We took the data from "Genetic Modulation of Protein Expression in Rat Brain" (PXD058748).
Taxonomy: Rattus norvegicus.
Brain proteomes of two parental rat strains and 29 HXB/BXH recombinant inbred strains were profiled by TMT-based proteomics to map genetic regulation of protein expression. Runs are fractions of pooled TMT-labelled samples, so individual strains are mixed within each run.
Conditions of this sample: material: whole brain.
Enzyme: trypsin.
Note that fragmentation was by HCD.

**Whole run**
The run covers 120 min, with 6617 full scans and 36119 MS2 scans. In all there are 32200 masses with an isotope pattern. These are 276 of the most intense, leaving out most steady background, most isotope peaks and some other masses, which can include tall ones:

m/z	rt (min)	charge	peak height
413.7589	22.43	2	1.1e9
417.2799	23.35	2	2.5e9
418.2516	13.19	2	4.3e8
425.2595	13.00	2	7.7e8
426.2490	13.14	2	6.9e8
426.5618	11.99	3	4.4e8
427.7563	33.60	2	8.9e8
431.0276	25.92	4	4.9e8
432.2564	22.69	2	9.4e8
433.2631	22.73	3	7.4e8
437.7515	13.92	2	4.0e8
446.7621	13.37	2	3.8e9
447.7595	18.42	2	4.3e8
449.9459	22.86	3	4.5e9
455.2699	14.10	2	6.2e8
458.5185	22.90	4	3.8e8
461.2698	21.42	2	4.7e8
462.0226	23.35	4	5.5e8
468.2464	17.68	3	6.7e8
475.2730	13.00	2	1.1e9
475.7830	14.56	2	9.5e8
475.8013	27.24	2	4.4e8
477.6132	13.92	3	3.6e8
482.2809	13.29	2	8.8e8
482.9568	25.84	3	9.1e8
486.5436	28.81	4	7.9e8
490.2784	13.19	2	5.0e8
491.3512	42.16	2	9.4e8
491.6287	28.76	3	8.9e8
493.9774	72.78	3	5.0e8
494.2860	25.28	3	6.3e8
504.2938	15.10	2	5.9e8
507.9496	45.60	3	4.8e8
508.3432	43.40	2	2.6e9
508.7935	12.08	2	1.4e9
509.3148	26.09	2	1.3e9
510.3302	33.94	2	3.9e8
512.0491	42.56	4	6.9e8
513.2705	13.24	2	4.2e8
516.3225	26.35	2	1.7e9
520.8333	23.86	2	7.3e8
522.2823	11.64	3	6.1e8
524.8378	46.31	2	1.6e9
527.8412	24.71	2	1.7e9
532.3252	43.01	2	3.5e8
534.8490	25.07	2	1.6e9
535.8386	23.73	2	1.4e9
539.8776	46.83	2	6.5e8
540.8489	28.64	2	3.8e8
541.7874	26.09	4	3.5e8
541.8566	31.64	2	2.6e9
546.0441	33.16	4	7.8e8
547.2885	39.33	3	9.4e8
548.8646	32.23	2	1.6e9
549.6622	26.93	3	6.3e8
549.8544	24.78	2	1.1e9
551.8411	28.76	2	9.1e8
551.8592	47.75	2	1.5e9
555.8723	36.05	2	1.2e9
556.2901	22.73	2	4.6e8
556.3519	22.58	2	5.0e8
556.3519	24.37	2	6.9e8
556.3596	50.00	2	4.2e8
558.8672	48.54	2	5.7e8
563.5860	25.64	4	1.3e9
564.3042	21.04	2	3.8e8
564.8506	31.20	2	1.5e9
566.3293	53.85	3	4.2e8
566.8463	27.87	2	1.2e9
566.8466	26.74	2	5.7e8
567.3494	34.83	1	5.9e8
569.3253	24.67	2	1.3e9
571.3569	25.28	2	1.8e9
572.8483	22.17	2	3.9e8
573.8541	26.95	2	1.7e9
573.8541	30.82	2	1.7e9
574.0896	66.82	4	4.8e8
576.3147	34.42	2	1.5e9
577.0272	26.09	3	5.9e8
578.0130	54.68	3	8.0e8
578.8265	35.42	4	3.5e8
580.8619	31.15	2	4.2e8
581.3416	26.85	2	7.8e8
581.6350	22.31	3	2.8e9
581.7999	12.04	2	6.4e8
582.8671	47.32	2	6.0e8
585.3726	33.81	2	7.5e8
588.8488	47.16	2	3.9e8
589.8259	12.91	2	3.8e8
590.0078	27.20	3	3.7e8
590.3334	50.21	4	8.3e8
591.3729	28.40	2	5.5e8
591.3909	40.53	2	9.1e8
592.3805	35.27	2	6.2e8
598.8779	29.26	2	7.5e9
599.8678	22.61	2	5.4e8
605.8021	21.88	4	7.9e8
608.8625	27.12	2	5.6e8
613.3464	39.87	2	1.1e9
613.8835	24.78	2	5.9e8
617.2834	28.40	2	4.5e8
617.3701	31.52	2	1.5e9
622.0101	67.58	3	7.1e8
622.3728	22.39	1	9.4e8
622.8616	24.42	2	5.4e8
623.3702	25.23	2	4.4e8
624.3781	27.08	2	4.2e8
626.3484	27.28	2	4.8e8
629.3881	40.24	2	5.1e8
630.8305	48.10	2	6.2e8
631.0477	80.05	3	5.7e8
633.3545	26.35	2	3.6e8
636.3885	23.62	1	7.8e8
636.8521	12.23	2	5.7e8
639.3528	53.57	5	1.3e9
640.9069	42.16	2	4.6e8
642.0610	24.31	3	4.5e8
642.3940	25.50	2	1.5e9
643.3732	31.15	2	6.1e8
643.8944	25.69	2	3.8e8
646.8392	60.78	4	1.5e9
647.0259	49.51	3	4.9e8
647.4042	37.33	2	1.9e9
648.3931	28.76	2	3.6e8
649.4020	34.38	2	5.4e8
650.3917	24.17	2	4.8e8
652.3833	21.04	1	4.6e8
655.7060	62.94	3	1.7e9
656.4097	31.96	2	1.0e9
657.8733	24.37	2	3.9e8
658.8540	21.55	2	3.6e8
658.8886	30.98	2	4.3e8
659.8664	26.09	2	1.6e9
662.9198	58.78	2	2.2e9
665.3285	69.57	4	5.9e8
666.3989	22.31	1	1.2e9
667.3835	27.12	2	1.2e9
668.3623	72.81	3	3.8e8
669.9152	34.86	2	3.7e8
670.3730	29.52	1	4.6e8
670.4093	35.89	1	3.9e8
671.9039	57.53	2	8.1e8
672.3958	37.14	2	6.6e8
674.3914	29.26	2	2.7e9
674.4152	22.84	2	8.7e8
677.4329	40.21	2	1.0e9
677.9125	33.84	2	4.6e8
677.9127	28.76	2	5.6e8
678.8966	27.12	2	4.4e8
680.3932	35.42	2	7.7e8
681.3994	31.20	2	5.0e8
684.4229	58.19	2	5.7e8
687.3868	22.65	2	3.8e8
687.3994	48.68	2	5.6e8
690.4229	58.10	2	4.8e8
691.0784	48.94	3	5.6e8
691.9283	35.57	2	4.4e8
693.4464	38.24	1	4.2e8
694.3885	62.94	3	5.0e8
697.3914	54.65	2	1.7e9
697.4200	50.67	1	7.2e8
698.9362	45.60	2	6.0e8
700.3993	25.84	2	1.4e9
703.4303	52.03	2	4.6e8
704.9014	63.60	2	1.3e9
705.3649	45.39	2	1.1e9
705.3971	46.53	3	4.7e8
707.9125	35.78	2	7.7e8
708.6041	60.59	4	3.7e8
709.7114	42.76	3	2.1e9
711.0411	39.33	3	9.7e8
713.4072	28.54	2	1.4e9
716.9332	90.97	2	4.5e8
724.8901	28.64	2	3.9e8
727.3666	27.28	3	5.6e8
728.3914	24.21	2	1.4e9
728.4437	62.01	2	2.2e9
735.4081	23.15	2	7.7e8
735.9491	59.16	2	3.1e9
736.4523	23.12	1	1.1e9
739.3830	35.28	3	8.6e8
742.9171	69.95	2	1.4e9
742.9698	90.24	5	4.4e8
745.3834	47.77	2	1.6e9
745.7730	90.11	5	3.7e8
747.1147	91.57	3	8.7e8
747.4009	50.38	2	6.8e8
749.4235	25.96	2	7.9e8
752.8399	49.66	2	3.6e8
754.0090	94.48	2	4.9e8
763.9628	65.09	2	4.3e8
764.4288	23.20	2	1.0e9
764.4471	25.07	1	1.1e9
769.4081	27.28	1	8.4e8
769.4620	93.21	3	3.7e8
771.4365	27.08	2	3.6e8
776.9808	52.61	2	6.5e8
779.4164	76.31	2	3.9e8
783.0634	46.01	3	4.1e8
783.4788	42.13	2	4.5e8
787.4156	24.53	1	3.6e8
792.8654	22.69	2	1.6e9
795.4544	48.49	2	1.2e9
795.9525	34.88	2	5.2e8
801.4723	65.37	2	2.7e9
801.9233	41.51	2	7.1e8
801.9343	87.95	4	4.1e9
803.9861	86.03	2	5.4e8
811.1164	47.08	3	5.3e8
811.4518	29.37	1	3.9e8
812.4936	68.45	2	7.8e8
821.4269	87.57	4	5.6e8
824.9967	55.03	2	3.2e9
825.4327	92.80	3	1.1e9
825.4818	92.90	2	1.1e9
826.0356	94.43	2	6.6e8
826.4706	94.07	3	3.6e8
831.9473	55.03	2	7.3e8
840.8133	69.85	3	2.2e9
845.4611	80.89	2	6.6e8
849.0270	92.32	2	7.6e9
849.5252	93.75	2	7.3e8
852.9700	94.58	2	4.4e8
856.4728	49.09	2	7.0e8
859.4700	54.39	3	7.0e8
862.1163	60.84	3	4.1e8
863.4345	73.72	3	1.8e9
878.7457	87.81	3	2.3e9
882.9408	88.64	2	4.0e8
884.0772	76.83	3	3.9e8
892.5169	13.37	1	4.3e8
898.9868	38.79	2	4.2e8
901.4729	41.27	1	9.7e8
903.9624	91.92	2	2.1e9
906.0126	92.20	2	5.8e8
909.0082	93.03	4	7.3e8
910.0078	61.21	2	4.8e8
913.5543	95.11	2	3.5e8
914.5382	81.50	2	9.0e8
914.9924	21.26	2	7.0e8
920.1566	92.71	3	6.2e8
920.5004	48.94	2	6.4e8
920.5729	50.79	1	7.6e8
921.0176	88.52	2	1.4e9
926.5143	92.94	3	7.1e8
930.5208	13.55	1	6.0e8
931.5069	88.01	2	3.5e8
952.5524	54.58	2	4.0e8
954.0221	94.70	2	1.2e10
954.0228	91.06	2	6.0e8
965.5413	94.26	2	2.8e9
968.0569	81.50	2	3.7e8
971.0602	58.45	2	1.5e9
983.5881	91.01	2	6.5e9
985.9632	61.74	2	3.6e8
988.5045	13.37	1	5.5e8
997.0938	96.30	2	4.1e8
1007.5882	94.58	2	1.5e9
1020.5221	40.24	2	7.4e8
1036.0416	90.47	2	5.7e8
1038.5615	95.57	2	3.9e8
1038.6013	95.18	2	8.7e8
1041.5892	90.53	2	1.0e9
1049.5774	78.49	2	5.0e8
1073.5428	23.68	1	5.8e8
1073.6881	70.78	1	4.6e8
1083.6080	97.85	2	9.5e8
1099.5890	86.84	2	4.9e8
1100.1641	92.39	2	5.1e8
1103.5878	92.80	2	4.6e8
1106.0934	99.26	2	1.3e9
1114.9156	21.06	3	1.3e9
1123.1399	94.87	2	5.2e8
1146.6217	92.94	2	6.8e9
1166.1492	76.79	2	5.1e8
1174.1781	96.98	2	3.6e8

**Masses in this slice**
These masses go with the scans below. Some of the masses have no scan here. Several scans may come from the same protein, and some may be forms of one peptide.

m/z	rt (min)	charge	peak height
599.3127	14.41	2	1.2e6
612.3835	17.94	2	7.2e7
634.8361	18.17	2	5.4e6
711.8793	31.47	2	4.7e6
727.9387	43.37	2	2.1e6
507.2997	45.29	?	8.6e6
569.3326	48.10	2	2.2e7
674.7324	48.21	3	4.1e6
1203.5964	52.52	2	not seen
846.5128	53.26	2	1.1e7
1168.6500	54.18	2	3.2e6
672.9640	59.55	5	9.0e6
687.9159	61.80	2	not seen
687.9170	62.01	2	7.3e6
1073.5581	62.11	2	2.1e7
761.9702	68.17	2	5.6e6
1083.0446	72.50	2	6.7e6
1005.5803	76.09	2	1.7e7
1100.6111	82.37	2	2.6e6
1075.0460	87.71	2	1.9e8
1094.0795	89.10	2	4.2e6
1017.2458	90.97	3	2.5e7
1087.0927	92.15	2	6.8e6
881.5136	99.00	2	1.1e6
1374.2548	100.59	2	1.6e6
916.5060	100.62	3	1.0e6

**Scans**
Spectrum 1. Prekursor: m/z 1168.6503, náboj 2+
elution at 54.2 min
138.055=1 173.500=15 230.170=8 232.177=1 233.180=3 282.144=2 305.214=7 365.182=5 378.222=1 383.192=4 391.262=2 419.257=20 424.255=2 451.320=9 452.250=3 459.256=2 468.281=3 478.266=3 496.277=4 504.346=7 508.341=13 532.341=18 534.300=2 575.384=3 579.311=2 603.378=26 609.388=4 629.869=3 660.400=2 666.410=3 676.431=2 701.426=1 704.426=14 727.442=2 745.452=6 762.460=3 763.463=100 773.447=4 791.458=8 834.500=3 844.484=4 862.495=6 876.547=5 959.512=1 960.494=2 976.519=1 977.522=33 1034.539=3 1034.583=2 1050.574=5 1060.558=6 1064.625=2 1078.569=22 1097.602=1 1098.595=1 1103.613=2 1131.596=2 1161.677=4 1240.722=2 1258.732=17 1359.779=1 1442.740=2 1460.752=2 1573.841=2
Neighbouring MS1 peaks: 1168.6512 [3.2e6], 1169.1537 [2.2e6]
Ion assignments: 282.144 (internal PPS), 305.214 (tag ion), 383.192 (internal TPPS), 391.262 (a1), 419.257 (b1), 451.320 (y1), 496.277 (internal PPSTI), 504.346 (a2), 508.341 (y2), 532.341 (b2), 575.384 (a3), 603.378 (b3), 609.388 (y3), 629.869 (y10^2), 666.410 (y4), 676.431 (a4), 704.426 (b4), 745.452 (y5-H2O), 763.463 (y5), 773.447 (b5-H2O), 791.458 (b5), 834.500 (a6), 844.484 (b6-H2O), 862.495 (b6), 876.547 (y6), 960.494 (b7-NH3), 977.522 (b7), 1050.574 (a8), 1060.558 (b8-H2O), 1064.625 (y8), 1078.569 (b8), 1161.677 (y9), 1240.722 (y10-H2O), 1258.732 (y10), 1359.779 (y11), 1442.740 (b12-H2O), 1460.752 (b12), 1573.841 (b13)
Candidates:
1. [TMTpro]-NLATSADTPPSTIPGTGK[TMTpro] (firm)
From: Serine/threonine-protein kinase SMG1 (Smg1, A0A8I6GK52)

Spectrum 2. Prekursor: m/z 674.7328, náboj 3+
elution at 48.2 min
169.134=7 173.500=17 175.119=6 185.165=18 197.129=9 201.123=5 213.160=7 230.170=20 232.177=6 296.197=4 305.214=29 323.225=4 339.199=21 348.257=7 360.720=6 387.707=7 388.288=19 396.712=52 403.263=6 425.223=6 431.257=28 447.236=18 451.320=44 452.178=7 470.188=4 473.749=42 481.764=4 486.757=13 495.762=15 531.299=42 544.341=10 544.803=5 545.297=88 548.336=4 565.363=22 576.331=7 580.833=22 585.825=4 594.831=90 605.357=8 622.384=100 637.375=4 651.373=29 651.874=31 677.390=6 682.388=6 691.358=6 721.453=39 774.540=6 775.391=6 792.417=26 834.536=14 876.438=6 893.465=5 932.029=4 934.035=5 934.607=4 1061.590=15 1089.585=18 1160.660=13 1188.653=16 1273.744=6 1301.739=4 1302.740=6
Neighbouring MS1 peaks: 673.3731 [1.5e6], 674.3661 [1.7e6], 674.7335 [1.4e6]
Ion assignments: 169.134 (internal PV-CO), 185.165 (internal VL-CO), 197.129 (internal PV), 213.160 (internal VL), 296.197 (internal PVV), 305.214 (tag ion), 339.199 (b3^2), 387.707 (b4-H2O^2), 396.712 (b4^2), 447.236 (b5^2), 451.320 (y1), 486.757 (b6-H2O^2), 495.762 (b6^2), 545.297 (b7^2), 548.336 (y2-NH3), 565.363 (y2), 585.825 (b8-H2O^2), 594.831 (b8^2), 605.357 (y3-NH3), 622.384 (y3), 651.373 (b9^2), 651.874 (b9^2 iso1), 677.390 (b3), 721.453 (y4), 775.391 (b4-NH3), 792.417 (b4), 834.536 (y5), 876.438 (b5-NH3), 893.465 (b5), 1061.590 (a7), 1089.585 (b7), 1160.660 (a8), 1188.653 (b8), 1273.744 (a9), 1301.739 (b9), 1302.740 (b9 iso1)
Candidates:
1. [TMTpro]-RTDDTPVVLVGNK[TMTpro] (firm)
From: small monomeric GTPase (Rit1, A6J699)

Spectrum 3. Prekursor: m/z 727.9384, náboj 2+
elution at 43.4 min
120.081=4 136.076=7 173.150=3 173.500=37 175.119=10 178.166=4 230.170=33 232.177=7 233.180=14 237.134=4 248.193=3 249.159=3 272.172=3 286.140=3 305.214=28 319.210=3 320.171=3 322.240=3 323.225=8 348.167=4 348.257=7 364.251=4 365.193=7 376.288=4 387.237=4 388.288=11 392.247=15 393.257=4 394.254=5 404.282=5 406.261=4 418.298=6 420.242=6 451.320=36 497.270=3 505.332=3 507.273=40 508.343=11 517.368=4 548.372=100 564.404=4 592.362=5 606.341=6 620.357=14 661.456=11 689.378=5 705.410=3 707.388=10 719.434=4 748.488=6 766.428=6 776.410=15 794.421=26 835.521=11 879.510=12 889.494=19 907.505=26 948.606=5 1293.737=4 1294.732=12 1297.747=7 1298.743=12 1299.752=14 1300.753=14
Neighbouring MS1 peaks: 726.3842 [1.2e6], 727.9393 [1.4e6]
Ion assignments: 305.214 (tag ion), 364.251 (a1), 392.247 (b1), 451.320 (y1), 507.273 (b2), 548.372 (y2), 592.362 (a3), 620.357 (b3), 661.456 (y3), 689.378 (b4-H2O), 707.388 (b4), 748.488 (y4), 766.428 (a5), 776.410 (b5-H2O), 794.421 (b5), 835.521 (y5), 879.510 (a6), 889.494 (b6-H2O), 907.505 (b6), 948.606 (y6)
Candidates:
1. [TMTpro]-SDISSLPK[TMTpro] (firm)
From: UPF0688 protein C1orf174 homolog (Q5M951)

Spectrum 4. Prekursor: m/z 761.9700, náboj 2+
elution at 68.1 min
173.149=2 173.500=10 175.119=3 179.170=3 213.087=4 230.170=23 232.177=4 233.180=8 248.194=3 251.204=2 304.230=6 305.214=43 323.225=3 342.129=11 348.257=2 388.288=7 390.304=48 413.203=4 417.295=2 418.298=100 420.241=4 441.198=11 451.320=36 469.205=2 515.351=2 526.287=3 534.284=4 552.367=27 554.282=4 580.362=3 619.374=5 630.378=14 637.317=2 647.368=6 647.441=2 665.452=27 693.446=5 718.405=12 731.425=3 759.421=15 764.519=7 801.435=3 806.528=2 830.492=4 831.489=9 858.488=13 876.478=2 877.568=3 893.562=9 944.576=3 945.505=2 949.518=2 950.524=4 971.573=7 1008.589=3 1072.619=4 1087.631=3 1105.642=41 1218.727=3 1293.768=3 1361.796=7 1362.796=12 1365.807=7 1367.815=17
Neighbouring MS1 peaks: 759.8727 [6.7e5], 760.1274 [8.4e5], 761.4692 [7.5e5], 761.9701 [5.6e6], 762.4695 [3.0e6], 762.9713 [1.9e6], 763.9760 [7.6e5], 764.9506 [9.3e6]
Ion assignments: 213.087 (internal PD), 305.214 (tag ion), 390.304 (a1), 413.203 (internal PDTV), 418.298 (b1), 451.320 (y1), 515.351 (b2), 526.287 (internal PDTVL), 580.362 (y2), 630.378 (b3), 693.446 (y3), 731.425 (b4), 830.492 (b5), 893.562 (y5), 1008.589 (y6), 1072.619 (b7), 1087.631 (y7-H2O), 1105.642 (y7)
Candidates:
1. [TMTpro]-LPDTVLEK[TMTpro] (firm)
From: DNA-dependent protein kinase catalytic subunit (Prkdc, D3ZTN0)

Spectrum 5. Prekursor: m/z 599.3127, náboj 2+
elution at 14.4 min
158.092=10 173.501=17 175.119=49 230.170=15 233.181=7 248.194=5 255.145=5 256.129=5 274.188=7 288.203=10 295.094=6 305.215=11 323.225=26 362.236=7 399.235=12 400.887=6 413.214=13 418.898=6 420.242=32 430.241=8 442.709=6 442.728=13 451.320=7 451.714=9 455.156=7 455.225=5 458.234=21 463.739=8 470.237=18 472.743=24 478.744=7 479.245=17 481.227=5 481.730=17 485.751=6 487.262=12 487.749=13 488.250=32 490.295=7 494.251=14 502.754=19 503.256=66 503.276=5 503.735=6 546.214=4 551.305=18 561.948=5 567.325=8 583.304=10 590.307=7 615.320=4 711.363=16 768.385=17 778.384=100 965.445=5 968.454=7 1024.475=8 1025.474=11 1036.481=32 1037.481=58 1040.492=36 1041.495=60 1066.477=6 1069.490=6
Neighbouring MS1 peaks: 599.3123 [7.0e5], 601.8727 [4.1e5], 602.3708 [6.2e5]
Ion assignments: 158.092 (y1-NH3), 175.119 (y1), 256.129 (internal PGT), 305.215 (tag ion), 413.214 (y4-NH3), 420.242 (b1), 430.241 (y4), 470.237 (y5-NH3), 487.262 (y5), 583.304 (b2), 590.307 (parent-H2O^2), 615.320 (y6), 711.363 (b3), 768.385 (b4), 778.384 (y7)
Candidates:
1. [TMTpro]-DYQGPGTR (firm)
From: dual-specificity kinase (Dyrk1b, A0A8I5ZP97)

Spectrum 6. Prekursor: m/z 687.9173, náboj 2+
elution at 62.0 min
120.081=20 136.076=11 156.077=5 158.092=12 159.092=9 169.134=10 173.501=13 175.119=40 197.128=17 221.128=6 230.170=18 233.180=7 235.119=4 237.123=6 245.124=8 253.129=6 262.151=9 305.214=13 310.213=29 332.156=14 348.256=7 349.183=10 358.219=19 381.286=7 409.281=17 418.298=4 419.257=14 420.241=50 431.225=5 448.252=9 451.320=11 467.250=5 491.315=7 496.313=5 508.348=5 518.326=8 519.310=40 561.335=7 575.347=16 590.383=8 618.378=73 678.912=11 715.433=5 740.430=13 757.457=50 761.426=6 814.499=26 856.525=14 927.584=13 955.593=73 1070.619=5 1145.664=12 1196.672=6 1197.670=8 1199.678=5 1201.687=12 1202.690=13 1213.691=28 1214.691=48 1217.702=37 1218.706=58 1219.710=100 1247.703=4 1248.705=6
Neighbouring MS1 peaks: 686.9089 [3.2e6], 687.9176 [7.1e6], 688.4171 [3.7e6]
Ion assignments: 158.092 (y1-NH3), 169.134 (internal VP-CO), 175.119 (y1), 197.128 (internal VP), 245.124 (y2-NH3), 262.151 (y2), 305.214 (tag ion), 310.213 (internal PVL), 332.156 (y3-NH3), 349.183 (y3), 409.281 (internal VPVL), 420.241 (b1), 431.225 (y4-NH3), 448.252 (y4), 491.315 (a2), 496.313 (internal PVLVS), 519.310 (b2), 561.335 (y5), 590.383 (a3), 618.378 (b3), 678.912 (parent-H2O^2), 715.433 (b4), 740.430 (y7-NH3), 757.457 (y7), 814.499 (b5), 856.525 (y8), 927.584 (b6), 955.593 (y9)
Candidates:
1. [TMTpro]-DVVPVLVSSR (firm)
From: Netrin receptor DCC (Dcc, Q63155)

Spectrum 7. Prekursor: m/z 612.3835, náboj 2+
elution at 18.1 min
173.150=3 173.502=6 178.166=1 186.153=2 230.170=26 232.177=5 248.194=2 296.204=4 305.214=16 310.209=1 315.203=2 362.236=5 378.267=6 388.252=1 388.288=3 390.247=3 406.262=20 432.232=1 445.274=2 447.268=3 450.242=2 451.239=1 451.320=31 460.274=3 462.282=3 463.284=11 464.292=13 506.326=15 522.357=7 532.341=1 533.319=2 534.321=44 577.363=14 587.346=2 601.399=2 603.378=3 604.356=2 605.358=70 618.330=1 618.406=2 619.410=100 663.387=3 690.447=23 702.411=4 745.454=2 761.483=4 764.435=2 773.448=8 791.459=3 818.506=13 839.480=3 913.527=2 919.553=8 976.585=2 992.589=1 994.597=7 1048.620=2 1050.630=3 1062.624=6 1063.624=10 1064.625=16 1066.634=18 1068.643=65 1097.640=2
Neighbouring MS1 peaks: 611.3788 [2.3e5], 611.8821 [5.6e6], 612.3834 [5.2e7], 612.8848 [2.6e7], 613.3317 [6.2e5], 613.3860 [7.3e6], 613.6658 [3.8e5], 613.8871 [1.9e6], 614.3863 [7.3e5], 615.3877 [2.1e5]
Ion assignments: 305.214 (tag ion), 378.267 (a1), 406.262 (b1), 445.274 (b2-H2O), 451.320 (y1), 463.284 (b2), 506.326 (a3), 522.357 (y2), 534.321 (b3), 577.363 (a4), 587.346 (b4-H2O), 601.399 (y3-H2O), 603.378 (parent-H2O^2), 605.358 (b4), 619.410 (y3), 690.447 (y4), 702.411 (b5), 745.454 (a6), 761.483 (y5), 773.448 (b6), 818.506 (y6)
Candidates:
1. [TMTpro]-TGAAPAK[TMTpro] (firm)
From: Dihydrolipoyllysine-residue succinyltransferase component of 2-oxoglutarate dehydrogenase complex, mitochondrial (Dlst, Q01205)

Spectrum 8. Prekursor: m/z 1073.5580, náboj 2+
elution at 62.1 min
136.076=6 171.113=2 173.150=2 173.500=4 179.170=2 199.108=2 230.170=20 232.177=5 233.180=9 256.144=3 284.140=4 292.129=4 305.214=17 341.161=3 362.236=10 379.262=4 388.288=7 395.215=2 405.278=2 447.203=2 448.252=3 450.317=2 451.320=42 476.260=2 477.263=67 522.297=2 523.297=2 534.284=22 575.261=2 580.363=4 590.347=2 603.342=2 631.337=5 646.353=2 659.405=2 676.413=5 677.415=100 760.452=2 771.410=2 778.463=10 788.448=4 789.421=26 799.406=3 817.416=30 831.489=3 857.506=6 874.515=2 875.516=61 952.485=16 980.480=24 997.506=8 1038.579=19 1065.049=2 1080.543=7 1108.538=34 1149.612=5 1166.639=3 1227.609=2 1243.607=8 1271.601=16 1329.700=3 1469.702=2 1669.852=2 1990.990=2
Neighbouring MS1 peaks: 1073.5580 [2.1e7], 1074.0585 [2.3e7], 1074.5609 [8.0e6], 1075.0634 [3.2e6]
Ion assignments: 136.076 (Imm-Y), 171.113 (internal PT-CO), 199.108 (internal PT), 256.144 (internal PW-CO), 284.140 (internal PW), 292.129 (internal YQ), 305.214 (tag ion), 341.161 (internal GPW), 362.236 (b1), 447.203 (internal PWY), 451.320 (y1), 477.263 (b2), 534.284 (b3), 575.261 (internal PWYQ), 580.363 (y2), 603.342 (a4), 631.337 (b4), 659.405 (y3-H2O), 677.415 (y3), 760.452 (y4-H2O), 778.463 (y4), 789.421 (a5), 799.406 (b5-H2O), 817.416 (b5), 857.506 (y5-H2O), 875.516 (y5), 952.485 (a6), 980.480 (b6), 1038.579 (y6), 1065.049 (parent-NH3^2), 1080.543 (a7), 1108.538 (b7), 1149.612 (y7-NH3), 1166.639 (y7), 1243.607 (a8), 1271.601 (b8), 1329.700 (y8), 1469.702 (b10), 1669.852 (y11)
Candidates:
1. [TMTpro]-GDGPWYQYPTPEK[TMTpro] (firm)
From: NADH dehydrogenase [ubiquinone] 1 beta subcomplex subunit 5, mitochondrial (Ndufb5, D4A565)

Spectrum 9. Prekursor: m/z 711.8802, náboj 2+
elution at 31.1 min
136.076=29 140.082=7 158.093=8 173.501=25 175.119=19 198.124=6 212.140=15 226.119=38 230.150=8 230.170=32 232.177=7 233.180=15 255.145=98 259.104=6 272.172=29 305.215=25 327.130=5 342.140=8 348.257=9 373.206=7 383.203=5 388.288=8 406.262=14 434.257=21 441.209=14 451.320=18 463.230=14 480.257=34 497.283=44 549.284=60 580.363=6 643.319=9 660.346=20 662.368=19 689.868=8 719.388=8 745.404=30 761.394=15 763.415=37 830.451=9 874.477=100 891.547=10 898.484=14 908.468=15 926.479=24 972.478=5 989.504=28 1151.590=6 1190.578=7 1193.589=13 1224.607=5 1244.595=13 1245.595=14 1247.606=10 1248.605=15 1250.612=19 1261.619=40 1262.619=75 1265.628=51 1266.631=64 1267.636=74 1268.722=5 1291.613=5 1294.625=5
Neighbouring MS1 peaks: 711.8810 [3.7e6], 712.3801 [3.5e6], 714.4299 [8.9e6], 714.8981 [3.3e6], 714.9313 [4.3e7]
Ion assignments: 136.076 (Imm-Y), 158.093 (y1-NH3), 175.119 (y1), 198.124 (internal PQ-CO), 226.119 (internal PQ), 255.145 (y2-NH3), 272.172 (y2), 305.215 (tag ion), 383.203 (y3-NH3), 406.262 (a1), 434.257 (b1), 480.257 (y4-NH3), 497.283 (y4), 549.284 (b2), 643.319 (y5-NH3), 660.346 (y5), 662.368 (b3), 745.404 (b4-H2O), 761.394 (y6), 763.415 (b4), 874.477 (y7), 898.484 (a5), 908.468 (b5-H2O), 926.479 (b5), 972.478 (y8-NH3), 989.504 (y8), 1151.590 (b7)
Candidates:
1. [TMTpro]-EDITYPQPR (firm)
From: Alpha-ketoglutarate-dependent dioxygenase alkB homolog 3 (Alkbh3, Q5XIC8)

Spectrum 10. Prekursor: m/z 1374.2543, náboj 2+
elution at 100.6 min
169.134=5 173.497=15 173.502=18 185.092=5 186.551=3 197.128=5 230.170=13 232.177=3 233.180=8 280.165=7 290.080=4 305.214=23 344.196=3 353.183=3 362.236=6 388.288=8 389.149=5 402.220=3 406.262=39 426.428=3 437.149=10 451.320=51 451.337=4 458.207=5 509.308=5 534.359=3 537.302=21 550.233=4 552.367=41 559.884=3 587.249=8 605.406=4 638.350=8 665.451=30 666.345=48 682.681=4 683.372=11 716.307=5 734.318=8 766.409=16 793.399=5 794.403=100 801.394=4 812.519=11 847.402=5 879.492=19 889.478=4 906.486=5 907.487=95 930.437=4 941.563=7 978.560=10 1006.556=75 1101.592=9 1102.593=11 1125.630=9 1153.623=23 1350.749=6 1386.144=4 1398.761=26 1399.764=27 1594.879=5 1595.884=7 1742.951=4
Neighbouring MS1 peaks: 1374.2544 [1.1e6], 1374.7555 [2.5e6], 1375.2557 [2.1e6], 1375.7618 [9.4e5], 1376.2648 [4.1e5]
Ion assignments: 169.134 (internal PV-CO), 185.092 (internal PS), 197.128 (internal PV), 290.080 (internal C[Carbamidomethyl]E), 305.214 (tag ion), 344.196 (internal VFP), 389.149 (internal MEQ), 406.262 (b1), 437.149 (internal C[Carbamidomethyl]EF), 451.320 (y1), 458.207 (internal PSIC[Carbamidomethyl]), 509.308 (a2), 534.359 (y2-H2O), 537.302 (b2), 550.233 (internal IC[Carbamidomethyl]EF), 552.367 (y2), 587.249 (internal PSIC[Carbamidomethyl]E), 638.350 (a3), 665.451 (y3), 666.345 (b3), 734.318 (internal PSIC[Carbamidomethyl]EF), 766.409 (a4), 794.403 (b4), 812.519 (y4), 879.492 (a5), 889.478 (b5-H2O), 907.487 (b5), 941.563 (y5), 978.560 (a6), 1006.556 (b6), 1101.592 (y6), 1102.593 (y6 iso1), 1125.630 (a7), 1153.623 (b7), 1398.761 (y9), 1399.764 (y9 iso1), 1594.879 (y11), 1595.884 (y11 iso1)
Candidates:
1. [TMTpro]-TMEQIVFPVPSIC[Carbamidomethyl]EFLTK[TMTpro] (firm)
From: Inositol 1,4,5-trisphosphate-gated calcium channel ITPR1 (Itpr1, P29994)

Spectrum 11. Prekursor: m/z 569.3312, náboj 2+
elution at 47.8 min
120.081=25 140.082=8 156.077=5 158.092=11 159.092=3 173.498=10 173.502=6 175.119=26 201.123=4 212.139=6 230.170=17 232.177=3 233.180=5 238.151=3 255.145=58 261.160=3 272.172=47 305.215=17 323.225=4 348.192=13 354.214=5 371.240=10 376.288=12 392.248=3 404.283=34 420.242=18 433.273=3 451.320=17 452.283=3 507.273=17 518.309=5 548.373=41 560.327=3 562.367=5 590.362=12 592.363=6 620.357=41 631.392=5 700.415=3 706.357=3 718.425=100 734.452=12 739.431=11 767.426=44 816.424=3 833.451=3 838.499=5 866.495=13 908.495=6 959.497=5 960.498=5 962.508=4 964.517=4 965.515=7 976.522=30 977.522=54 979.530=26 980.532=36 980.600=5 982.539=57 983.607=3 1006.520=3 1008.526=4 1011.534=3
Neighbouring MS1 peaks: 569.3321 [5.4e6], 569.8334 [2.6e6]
Ion assignments: 120.081 (Imm-F), 158.092 (y1-NH3), 175.119 (y1), 201.123 (internal SL), 255.145 (y2-NH3), 261.160 (internal LF), 272.172 (y2), 305.215 (tag ion), 348.192 (internal SLF), 354.214 (y3-NH3), 371.240 (y3), 392.248 (a1), 420.242 (b1), 507.273 (b2), 518.309 (y4), 560.327 (parent-H2O^2), 592.363 (a3), 620.357 (b3), 631.392 (y5), 700.415 (y6-H2O), 718.425 (y6), 739.431 (a4), 767.426 (b4), 838.499 (a5), 866.495 (b5)
Candidates:
1. [TMTpro]-DSLFVPR (firm)
From: Sodium channel protein type 1 subunit alpha (Scn1a, P04774)

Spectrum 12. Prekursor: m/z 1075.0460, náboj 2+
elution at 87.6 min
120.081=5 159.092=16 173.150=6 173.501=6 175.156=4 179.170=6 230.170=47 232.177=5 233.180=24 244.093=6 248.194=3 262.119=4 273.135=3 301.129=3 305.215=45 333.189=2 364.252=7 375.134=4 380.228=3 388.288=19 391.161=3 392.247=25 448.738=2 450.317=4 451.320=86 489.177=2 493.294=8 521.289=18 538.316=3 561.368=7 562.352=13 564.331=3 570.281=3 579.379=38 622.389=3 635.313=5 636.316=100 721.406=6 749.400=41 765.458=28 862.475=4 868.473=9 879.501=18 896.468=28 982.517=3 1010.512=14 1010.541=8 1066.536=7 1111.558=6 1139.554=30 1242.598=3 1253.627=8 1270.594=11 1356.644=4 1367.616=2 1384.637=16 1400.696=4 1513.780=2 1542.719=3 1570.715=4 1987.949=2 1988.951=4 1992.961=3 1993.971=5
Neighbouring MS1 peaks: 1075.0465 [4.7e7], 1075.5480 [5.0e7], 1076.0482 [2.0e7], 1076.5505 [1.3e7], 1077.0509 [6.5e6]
Ion assignments: 120.081 (Imm-F), 159.092 (Imm-W), 244.093 (internal NE), 262.119 (internal FN), 273.135 (internal NW-CO), 301.129 (internal NW), 305.215 (tag ion), 364.252 (a1), 375.134 (internal NEM), 391.161 (internal FNE), 392.247 (b1), 451.320 (y1), 489.177 (internal NEMN), 493.294 (a2), 521.289 (b2), 561.368 (y2-H2O), 562.352 (y2-NH3), 579.379 (y2), 636.316 (b3), 721.406 (a4), 749.400 (b4), 765.458 (y3), 862.475 (y4-NH3), 868.473 (a5), 879.501 (y4), 896.468 (b5), 982.517 (a6), 1010.512 (b6), 1010.541 (y5), 1066.536 (parent-NH3^2), 1111.558 (a7), 1139.554 (b7), 1242.598 (a8), 1253.627 (y7), 1270.594 (b8), 1356.644 (a9), 1367.616 (b9-NH3), 1384.637 (b9), 1400.696 (y8), 1513.780 (y9), 1542.719 (a10), 1570.715 (b10)
Candidates:
1. [TMTpro]-SEDLFNEMNWQK[TMTpro] (firm)
From: Inositol 1,4,5-trisphosphate-gated calcium channel ITPR1 (Itpr1, P29994)

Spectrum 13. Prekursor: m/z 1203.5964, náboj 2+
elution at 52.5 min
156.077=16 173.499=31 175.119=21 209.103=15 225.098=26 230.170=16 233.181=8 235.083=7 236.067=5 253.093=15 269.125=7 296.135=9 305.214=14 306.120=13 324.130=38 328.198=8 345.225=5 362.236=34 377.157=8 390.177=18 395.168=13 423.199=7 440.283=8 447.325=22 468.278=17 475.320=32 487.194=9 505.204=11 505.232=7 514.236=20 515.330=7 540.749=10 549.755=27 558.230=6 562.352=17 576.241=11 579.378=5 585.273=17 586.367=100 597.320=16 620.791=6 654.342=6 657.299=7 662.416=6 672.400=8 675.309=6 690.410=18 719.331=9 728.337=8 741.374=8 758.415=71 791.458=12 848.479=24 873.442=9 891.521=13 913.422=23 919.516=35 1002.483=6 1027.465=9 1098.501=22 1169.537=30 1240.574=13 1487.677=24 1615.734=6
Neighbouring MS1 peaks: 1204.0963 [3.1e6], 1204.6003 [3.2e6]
Ion assignments: 175.119 (y1), 305.214 (tag ion), 328.198 (y3-NH3), 345.225 (y3), 362.236 (b1), 447.325 (a2), 475.320 (b2), 515.330 (y5), 562.352 (b3), 586.367 (y6), 662.416 (a4), 672.400 (b4-H2O), 690.410 (b4), 758.415 (y8), 791.458 (b5), 848.479 (b6), 873.442 (y9), 891.521 (a7), 919.516 (b7), 1002.483 (y10), 1487.677 (y14), 1615.734 (y16)
Candidates:
1. [TMTpro]-GISQTGAPVC[Carbamidomethyl]EEDGDAGLGIR (firm)
From: TP53-binding protein 1 (Tp53bp1, F1M842)

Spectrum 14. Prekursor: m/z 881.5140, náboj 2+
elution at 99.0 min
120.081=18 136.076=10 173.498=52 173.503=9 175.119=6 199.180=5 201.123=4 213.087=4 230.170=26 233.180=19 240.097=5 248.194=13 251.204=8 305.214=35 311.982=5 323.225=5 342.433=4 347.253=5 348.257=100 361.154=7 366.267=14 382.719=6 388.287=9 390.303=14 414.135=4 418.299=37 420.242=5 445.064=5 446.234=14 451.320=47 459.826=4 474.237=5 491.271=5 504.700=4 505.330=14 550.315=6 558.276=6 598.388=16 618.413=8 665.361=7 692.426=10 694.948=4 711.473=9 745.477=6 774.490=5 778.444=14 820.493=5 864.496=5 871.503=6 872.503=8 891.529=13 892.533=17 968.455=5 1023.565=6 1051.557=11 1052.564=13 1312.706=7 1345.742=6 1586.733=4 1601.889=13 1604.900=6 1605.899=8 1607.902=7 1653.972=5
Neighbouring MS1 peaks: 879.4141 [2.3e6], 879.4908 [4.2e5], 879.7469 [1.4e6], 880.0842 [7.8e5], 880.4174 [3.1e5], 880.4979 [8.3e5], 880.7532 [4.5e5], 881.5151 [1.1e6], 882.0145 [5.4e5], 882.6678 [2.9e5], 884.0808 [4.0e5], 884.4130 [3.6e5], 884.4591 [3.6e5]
Ion assignments: 120.081 (Imm-F), 305.214 (tag ion), 361.154 (internal SC[Carbamidomethyl]L), 390.303 (a1), 418.299 (b1), 451.320 (y1), 474.237 (internal SC[Carbamidomethyl]LL), 505.330 (b2), 598.388 (y2), 665.361 (b3), 711.473 (y3), 778.444 (b4), 871.503 (y4), 872.503 (parent-H2O^2), 891.529 (b5), 1023.565 (a6), 1051.557 (b6), 1052.564 (b6 iso1)
Candidates:
1. [TMTpro]-ISC[Carbamidomethyl]LLC[Carbamidomethyl]IFK[TMTpro] (firm)
From: Inositol 1,4,5-trisphosphate-gated calcium channel ITPR1 (Itpr1, P29994)

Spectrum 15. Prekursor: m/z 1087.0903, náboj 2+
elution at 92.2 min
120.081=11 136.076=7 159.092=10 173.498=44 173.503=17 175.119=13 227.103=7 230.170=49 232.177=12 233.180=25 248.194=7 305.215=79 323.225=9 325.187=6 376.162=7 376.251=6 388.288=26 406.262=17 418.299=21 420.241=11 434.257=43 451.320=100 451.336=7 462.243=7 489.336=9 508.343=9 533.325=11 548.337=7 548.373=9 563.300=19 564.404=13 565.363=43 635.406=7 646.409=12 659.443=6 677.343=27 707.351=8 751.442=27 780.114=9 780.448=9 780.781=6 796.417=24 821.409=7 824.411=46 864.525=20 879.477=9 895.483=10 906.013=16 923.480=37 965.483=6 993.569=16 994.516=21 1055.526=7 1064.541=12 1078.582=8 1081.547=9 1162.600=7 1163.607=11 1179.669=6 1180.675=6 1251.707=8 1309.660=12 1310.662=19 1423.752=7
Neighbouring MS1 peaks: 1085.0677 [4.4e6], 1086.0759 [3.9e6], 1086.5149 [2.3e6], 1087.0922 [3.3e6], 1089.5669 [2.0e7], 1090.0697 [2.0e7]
Ion assignments: 120.081 (Imm-F), 159.092 (Imm-W), 305.215 (tag ion), 406.262 (a1), 434.257 (b1), 451.320 (y1), 548.337 (y2-NH3), 563.300 (b2), 565.363 (y2), 677.343 (b3), 751.442 (y3), 796.417 (a4), 824.411 (b4), 864.525 (y4), 895.483 (a5), 923.480 (b5), 993.569 (y5), 994.516 (b6), 1078.582 (parent-NH3^2), 1081.547 (b7), 1162.600 (b8-H2O), 1179.669 (y7), 1180.675 (y7 iso1), 1309.660 (b9), 1310.662 (b9 iso1)
Candidates:
1. [TMTpro]-EENFVASVELWNK[TMTpro] (firm)
From: MAP kinase-activating death domain protein (Madd, A0A0G2KA27)

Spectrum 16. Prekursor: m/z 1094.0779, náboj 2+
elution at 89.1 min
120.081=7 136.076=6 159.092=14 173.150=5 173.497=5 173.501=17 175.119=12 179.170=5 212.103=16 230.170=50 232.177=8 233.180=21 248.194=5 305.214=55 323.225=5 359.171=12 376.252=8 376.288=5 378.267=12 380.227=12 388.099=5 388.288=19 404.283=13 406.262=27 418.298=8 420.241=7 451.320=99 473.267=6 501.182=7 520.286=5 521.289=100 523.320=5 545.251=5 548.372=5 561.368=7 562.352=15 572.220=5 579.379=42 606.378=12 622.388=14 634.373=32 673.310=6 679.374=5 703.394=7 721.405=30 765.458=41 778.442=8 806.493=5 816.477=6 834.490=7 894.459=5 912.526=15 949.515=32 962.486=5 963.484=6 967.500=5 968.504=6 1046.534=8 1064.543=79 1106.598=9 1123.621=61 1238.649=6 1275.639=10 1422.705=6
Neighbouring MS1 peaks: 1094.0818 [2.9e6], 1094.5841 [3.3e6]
Ion assignments: 120.081 (Imm-F), 159.092 (Imm-W), 212.103 (internal PN), 305.214 (tag ion), 359.171 (internal PNF), 378.267 (a1), 406.262 (b1), 451.320 (y1), 521.289 (b2), 545.251 (internal PNFW), 561.368 (y2-H2O), 562.352 (y2-NH3), 579.379 (y2), 606.378 (a3), 634.373 (b3), 673.310 (internal PNFWQ), 703.394 (b4-H2O), 721.405 (b4), 765.458 (y3), 806.493 (a5), 816.477 (b5-H2O), 834.490 (b5), 912.526 (y4), 949.515 (b6), 1046.534 (b7-H2O), 1064.543 (b7), 1106.598 (y6-NH3), 1123.621 (y6), 1238.649 (y7), 1275.639 (b9), 1422.705 (b10)
Candidates:
1. [TMTpro]-TDISLDDPNFWQK[TMTpro] (firm)
From: Chromodomain-helicase-DNA-binding protein 6 (Chd6, D3ZA12) (or a close relative)

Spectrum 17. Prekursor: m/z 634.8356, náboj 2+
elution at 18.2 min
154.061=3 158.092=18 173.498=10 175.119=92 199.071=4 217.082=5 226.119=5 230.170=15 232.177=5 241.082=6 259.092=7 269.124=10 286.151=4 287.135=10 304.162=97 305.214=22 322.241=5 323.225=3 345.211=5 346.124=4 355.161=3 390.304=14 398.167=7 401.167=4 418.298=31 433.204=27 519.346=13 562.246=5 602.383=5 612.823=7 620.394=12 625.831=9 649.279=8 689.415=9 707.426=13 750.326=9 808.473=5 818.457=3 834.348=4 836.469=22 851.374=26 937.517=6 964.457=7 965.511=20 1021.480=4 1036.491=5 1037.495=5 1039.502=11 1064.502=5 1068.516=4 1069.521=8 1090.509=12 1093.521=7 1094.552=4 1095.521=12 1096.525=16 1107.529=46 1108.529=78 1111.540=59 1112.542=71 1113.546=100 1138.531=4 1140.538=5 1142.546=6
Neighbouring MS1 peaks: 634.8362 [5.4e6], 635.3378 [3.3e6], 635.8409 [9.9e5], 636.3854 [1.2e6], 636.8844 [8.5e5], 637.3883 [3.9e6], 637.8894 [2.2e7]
Ion assignments: 158.092 (y1-NH3), 175.119 (y1), 199.071 (internal SE-H2O), 217.082 (internal SE), 241.082 (internal EE-H2O), 259.092 (internal EE), 286.151 (y2-H2O), 287.135 (y2-NH3), 304.162 (y2), 305.214 (tag ion), 346.124 (internal SEE), 390.304 (a1), 418.298 (b1), 433.204 (y3), 519.346 (b2), 562.246 (y4), 602.383 (b3-H2O), 620.394 (b3), 625.831 (parent-H2O^2), 649.279 (y5), 689.415 (b4-H2O), 707.426 (b4), 750.326 (y6), 808.473 (a5), 818.457 (b5-H2O), 834.348 (y7-NH3), 836.469 (b5), 851.374 (y7), 937.517 (a6), 965.511 (b6), 1094.552 (b7)
Candidates:
1. [TMTpro]-LTTSEEER (firm)
From: TP53-binding protein 1 (Tp53bp1, F1M842)

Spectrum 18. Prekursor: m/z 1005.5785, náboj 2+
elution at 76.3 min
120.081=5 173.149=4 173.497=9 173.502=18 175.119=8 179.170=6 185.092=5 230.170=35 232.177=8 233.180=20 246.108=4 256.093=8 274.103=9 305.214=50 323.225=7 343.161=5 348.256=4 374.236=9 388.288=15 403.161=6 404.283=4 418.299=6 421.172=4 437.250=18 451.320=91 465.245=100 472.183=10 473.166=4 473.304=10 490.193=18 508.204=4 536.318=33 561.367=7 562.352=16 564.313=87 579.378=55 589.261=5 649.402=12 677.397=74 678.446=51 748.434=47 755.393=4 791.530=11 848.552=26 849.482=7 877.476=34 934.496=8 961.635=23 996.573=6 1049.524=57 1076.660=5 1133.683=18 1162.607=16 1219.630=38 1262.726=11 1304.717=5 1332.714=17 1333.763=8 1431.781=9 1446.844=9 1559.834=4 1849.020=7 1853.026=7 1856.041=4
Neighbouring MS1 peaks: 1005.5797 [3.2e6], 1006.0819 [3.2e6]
Ion assignments: 305.214 (tag ion), 343.161 (internal GDLG), 437.250 (a1), 451.320 (y1), 465.245 (b1), 536.318 (a2), 561.367 (y2-H2O), 562.352 (y2-NH3), 564.313 (b2), 579.378 (y2), 649.402 (a3), 677.397 (b3), 678.446 (y3), 748.434 (b4), 791.530 (y4), 848.552 (y5), 849.482 (a5), 877.476 (b5), 934.496 (b6), 961.635 (y6), 996.573 (parent-H2O^2), 1049.524 (b7), 1076.660 (y7), 1133.683 (y8), 1162.607 (b8), 1219.630 (b9), 1262.726 (y9), 1304.717 (a10), 1332.714 (b10), 1333.763 (y10), 1431.781 (b11), 1446.844 (y11), 1559.834 (b12)
Candidates:
1. [TMTpro]-C[Carbamidomethyl]VIAEGDLGIVQK[TMTpro] (firm)
From: 3'(2'),5'-bisphosphate nucleotidase 1 (Bpnt1, Q9Z1N4)

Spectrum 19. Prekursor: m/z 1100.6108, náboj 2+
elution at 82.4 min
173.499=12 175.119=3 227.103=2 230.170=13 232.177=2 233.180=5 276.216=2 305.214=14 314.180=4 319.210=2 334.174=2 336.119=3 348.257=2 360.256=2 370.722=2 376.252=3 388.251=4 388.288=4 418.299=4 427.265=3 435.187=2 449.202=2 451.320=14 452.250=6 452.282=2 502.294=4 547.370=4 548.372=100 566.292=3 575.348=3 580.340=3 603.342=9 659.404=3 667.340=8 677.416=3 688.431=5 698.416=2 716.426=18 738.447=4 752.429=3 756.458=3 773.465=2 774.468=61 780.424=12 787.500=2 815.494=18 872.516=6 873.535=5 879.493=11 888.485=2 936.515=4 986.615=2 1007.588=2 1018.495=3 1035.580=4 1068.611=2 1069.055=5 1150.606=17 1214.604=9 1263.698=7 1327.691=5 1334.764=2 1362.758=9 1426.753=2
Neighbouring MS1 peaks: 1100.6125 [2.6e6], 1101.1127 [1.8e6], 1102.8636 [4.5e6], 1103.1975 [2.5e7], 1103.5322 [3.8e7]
Ion assignments: 227.103 (internal PE), 305.214 (tag ion), 336.119 (internal GYD), 435.187 (internal VGYD), 449.202 (internal GYDL), 451.320 (y1), 452.250 (b1), 502.294 (b2-CH4SO), 548.372 (y2), 566.292 (b2), 603.342 (b3-CH4SO), 659.404 (y3-H2O), 667.340 (b3), 677.416 (y3), 716.426 (b4-CH4SO), 752.429 (a4), 756.458 (y4-H2O), 774.468 (y4), 780.424 (b4), 815.494 (b5-CH4SO), 872.516 (b6-CH4SO), 873.535 (y5), 879.493 (b5), 936.515 (b6), 986.615 (y6), 1035.580 (b7-CH4SO), 1068.611 (parent-CH4SO^2), 1150.606 (b8-CH4SO), 1214.604 (b8), 1263.698 (b9-CH4SO), 1327.691 (b9), 1362.758 (b10-CH4SO), 1426.753 (b10)
Candidates:
1. [TMTpro]-M[Oxidation]NTLVGYDLVPEPK[TMTpro] (firm)
From: Cytochrome c oxidase subunit 5A, mitochondrial (Cox5a, P11240)

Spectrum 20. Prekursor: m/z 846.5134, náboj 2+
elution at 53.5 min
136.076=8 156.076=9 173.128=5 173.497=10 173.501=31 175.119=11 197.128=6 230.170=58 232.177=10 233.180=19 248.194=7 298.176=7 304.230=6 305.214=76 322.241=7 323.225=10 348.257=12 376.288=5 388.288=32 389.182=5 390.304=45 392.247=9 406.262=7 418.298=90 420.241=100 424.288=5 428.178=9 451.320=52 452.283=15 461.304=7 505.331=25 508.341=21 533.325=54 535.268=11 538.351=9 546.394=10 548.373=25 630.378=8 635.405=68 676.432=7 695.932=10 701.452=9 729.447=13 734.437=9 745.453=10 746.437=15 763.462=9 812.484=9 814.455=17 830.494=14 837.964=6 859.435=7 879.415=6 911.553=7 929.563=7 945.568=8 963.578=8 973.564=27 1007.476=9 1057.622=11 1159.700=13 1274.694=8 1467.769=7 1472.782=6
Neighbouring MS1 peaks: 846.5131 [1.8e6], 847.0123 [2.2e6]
Ion assignments: 298.176 (internal PVT), 305.214 (tag ion), 392.247 (a1), 420.241 (b1), 451.320 (y1), 505.331 (a2), 533.325 (b2), 538.351 (y2), 630.378 (b3), 635.405 (y3), 701.452 (a4), 729.447 (b4), 745.453 (y4-H2O), 746.437 (y4-NH3), 763.462 (y4), 812.484 (b5-H2O), 830.494 (b5), 911.553 (b6-H2O), 929.563 (b6), 945.568 (y6-H2O), 963.578 (y6), 1057.622 (b7), 1159.700 (y8)
Candidates:
1. [TMTpro]-DIPVTVQPSK[TMTpro] (firm)
From: TP53-binding protein 1 (Tp53bp1, F1M842)

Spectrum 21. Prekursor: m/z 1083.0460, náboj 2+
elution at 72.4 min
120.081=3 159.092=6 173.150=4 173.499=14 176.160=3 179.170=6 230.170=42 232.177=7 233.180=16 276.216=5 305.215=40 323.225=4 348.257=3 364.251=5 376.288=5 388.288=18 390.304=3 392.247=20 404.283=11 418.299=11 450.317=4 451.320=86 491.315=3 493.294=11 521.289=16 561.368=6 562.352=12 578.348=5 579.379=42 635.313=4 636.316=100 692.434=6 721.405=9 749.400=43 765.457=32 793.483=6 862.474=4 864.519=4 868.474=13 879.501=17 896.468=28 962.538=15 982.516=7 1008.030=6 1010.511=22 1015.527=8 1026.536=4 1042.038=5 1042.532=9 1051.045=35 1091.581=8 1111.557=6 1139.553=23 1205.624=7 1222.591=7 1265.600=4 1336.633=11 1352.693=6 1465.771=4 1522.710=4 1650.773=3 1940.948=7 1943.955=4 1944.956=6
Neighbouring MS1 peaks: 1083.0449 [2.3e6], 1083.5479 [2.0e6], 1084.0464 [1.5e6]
Compared with scan 12, this peptide measures about 16.00 Da heavier. Recurring here: scan 12's b4, b5, b6, b7, y1, y2, y3 and y4. Shifted by that mass: that scan's y5 to 1026.536.
Ion assignments: 120.081 (Imm-F), 159.092 (Imm-W), 305.215 (tag ion), 364.251 (a1), 392.247 (b1), 451.320 (y1), 493.294 (a2), 521.289 (b2), 561.368 (y2-H2O), 562.352 (y2-NH3), 579.379 (y2), 635.313 (y7^2), 636.316 (b3), 721.405 (a4), 749.400 (b4), 765.457 (y3), 862.474 (y4-NH3), 868.474 (a5), 879.501 (y4), 896.468 (b5), 962.538 (y5-CH4SO), 982.516 (a6), 1010.511 (b6), 1026.536 (y5), 1051.045 (parent-CH4SO^2), 1091.581 (y6-CH4SO), 1111.557 (a7), 1139.553 (b7), 1205.624 (y7-CH4SO), 1222.591 (b8-CH4SO), 1336.633 (b9-CH4SO), 1352.693 (y8-CH4SO), 1465.771 (y9-CH4SO), 1522.710 (b10-CH4SO), 1650.773 (b11-CH4SO)
Candidates:
1. [TMTpro]-SEDLFNEM[Oxidation]NWQK[TMTpro] (firm)
From: Inositol 1,4,5-trisphosphate-gated calcium channel ITPR1 (Itpr1, P29994)

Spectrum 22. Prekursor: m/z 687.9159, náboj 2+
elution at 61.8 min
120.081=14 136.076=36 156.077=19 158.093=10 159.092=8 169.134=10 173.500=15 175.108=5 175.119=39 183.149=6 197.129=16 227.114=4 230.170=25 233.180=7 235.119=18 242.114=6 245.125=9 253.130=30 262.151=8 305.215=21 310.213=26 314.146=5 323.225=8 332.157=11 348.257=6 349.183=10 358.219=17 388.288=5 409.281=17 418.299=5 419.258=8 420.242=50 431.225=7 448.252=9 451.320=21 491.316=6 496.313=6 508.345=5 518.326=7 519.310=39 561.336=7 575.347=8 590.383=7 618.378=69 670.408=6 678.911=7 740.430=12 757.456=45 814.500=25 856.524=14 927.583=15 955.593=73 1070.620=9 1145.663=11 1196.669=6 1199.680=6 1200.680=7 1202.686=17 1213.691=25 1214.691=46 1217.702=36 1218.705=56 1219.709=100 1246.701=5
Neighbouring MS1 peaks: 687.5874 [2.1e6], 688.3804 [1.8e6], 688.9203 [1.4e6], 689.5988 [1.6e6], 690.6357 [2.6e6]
Same precursor as scan 6 and at about the same time. Shared peaks include that scan's y1, y2, y3, y4, y5, y7, y8 and y9.
Ion assignments: 158.093 (y1-NH3), 175.119 (y1), 245.125 (y2-NH3), 262.151 (y2), 305.215 (tag ion), 310.213 (internal PVL), 332.157 (y3-NH3), 349.183 (y3), 409.281 (internal VPVL), 420.242 (b1), 431.225 (y4-NH3), 448.252 (y4), 491.316 (a2), 496.313 (internal PVLVS), 519.310 (b2), 561.336 (y5), 590.383 (a3), 618.378 (b3), 678.911 (parent-H2O^2), 740.430 (y7-NH3), 757.456 (y7), 814.500 (b5), 856.524 (y8), 927.583 (b6), 955.593 (y9)
Candidates:
1. [TMTpro]-DVVPVLVSSR (firm)
From: Netrin receptor DCC (Dcc, Q63155)

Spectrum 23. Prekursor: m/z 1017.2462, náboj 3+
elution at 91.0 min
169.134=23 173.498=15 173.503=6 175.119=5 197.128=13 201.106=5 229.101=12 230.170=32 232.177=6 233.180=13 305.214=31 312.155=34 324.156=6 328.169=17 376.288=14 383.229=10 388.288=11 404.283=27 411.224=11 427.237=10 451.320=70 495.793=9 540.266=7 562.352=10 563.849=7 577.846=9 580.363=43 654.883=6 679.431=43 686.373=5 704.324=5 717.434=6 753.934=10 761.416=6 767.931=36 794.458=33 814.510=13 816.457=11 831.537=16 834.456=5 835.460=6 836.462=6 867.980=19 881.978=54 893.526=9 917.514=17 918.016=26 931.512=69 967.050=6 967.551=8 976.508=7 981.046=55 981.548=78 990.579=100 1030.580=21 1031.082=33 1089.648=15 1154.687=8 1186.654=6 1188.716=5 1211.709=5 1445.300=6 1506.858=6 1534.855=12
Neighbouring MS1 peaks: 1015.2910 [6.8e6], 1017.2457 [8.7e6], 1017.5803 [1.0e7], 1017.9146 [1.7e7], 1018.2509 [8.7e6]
Ion assignments: 169.134 (internal VP-CO), 197.128 (internal VP), 201.106 (internal PM-CO), 229.101 (internal PM), 305.214 (tag ion), 312.155 (internal PVD), 324.156 (internal PPE), 328.169 (internal PMV), 376.288 (a1), 404.283 (b1), 411.224 (internal VPVD), 427.237 (internal PMVV), 451.320 (y1), 495.793 (y6^2), 540.266 (internal PVDVE), 562.352 (b3), 577.846 (b8^2), 580.363 (y2), 654.883 (b10^2), 679.431 (y3), 767.931 (b12^2), 794.458 (y4), 814.510 (b5-NH3), 816.457 (b13^2), 831.537 (b5), 881.978 (b14^2), 893.526 (y5), 931.512 (b15^2), 981.046 (b16^2), 981.548 (b16^2 iso1), 990.579 (y6), 1030.580 (b17^2), 1031.082 (b17^2 iso1), 1089.648 (y7), 1154.687 (b8), 1188.716 (y8), 1211.709 (b9), 1506.858 (a12), 1534.855 (b12)
Candidates:
1. [TMTpro]-VGTLRPPEGPPEPMVVVPVDVEK[TMTpro] (firm)
From: Protein-tyrosine kinase 2-beta (Ptk2b, P70600)

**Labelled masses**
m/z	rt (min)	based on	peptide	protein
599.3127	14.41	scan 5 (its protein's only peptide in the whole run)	[TMTpro]-DYQGPGTR	Dyrk1b (rests on one peptide)
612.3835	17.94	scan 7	[TMTpro]-TGAAPAK[TMTpro]	Dlst
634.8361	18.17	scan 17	[TMTpro]-LTTSEEER	Tp53bp1
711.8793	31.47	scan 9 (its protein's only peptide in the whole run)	[TMTpro]-EDITYPQPR	Alkbh3 (rests on one peptide)
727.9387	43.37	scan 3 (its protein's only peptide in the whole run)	[TMTpro]-SDISSLPK[TMTpro]	UPF0688 protein C1orf174 homolog (Q5M951) (rests on one peptide)
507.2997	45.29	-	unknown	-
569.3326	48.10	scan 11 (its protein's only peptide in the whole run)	[TMTpro]-DSLFVPR	Scn1a (rests on one peptide)
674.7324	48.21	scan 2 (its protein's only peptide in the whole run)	[TMTpro]-RTDDTPVVLVGNK[TMTpro]	Rit1 (rests on one peptide)
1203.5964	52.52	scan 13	[TMTpro]-GISQTGAPVC[Carbamidomethyl]EEDGDAGLGIR	Tp53bp1
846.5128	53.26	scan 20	[TMTpro]-DIPVTVQPSK[TMTpro]	Tp53bp1
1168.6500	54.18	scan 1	[TMTpro]-NLATSADTPPSTIPGTGK[TMTpro]	Smg1
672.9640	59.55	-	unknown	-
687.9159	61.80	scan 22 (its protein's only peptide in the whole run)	[TMTpro]-DVVPVLVSSR	Dcc (rests on one peptide)
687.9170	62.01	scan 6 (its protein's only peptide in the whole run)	[TMTpro]-DVVPVLVSSR	Dcc (rests on one peptide)
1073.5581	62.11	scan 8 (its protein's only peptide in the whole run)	[TMTpro]-GDGPWYQYPTPEK[TMTpro]	Ndufb5 (rests on one peptide)
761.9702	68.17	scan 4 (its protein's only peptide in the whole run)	[TMTpro]-LPDTVLEK[TMTpro]	Prkdc (rests on one peptide)
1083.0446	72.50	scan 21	[TMTpro]-SEDLFNEM[Oxidation]NWQK[TMTpro]	Itpr1
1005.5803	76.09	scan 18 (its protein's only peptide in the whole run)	[TMTpro]-C[Carbamidomethyl]VIAEGDLGIVQK[TMTpro]	Bpnt1 (rests on one peptide)
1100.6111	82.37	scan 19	[TMTpro]-M[Oxidation]NTLVGYDLVPEPK[TMTpro]	Cox5a
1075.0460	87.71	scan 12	[TMTpro]-SEDLFNEMNWQK[TMTpro]	Itpr1
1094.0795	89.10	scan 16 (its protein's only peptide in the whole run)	[TMTpro]-TDISLDDPNFWQK[TMTpro]	Chd6 (or a close relative) (rests on one peptide)
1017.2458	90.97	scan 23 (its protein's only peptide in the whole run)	[TMTpro]-VGTLRPPEGPPEPMVVVPVDVEK[TMTpro]	Ptk2b (rests on one peptide)
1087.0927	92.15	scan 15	[TMTpro]-EENFVASVELWNK[TMTpro]	Madd
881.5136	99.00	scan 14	[TMTpro]-ISC[Carbamidomethyl]LLC[Carbamidomethyl]IFK[TMTpro]	Itpr1
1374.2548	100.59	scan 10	[TMTpro]-TMEQIVFPVPSIC[Carbamidomethyl]EFLTK[TMTpro]	Itpr1
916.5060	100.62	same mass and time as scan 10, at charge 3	[TMTpro]-TMEQIVFPVPSIC[Carbamidomethyl]EFLTK[TMTpro]	Itpr1

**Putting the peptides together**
- Scans 10, 12, 14 and 21: 3 peptides of Inositol 1,4,5-trisphosphate-gated calcium channel ITPR1 (Itpr1, P29994). These scans cover residues 990-998, 2204-2221 and 2247-2258 of its 2750 residues.
- Scans 13, 17 and 20: 3 peptides of TP53-binding protein 1 (Tp53bp1, F1M842). These scans cover residues 240-249, 1366-1386 and 1670-1677 of its 1972 residues.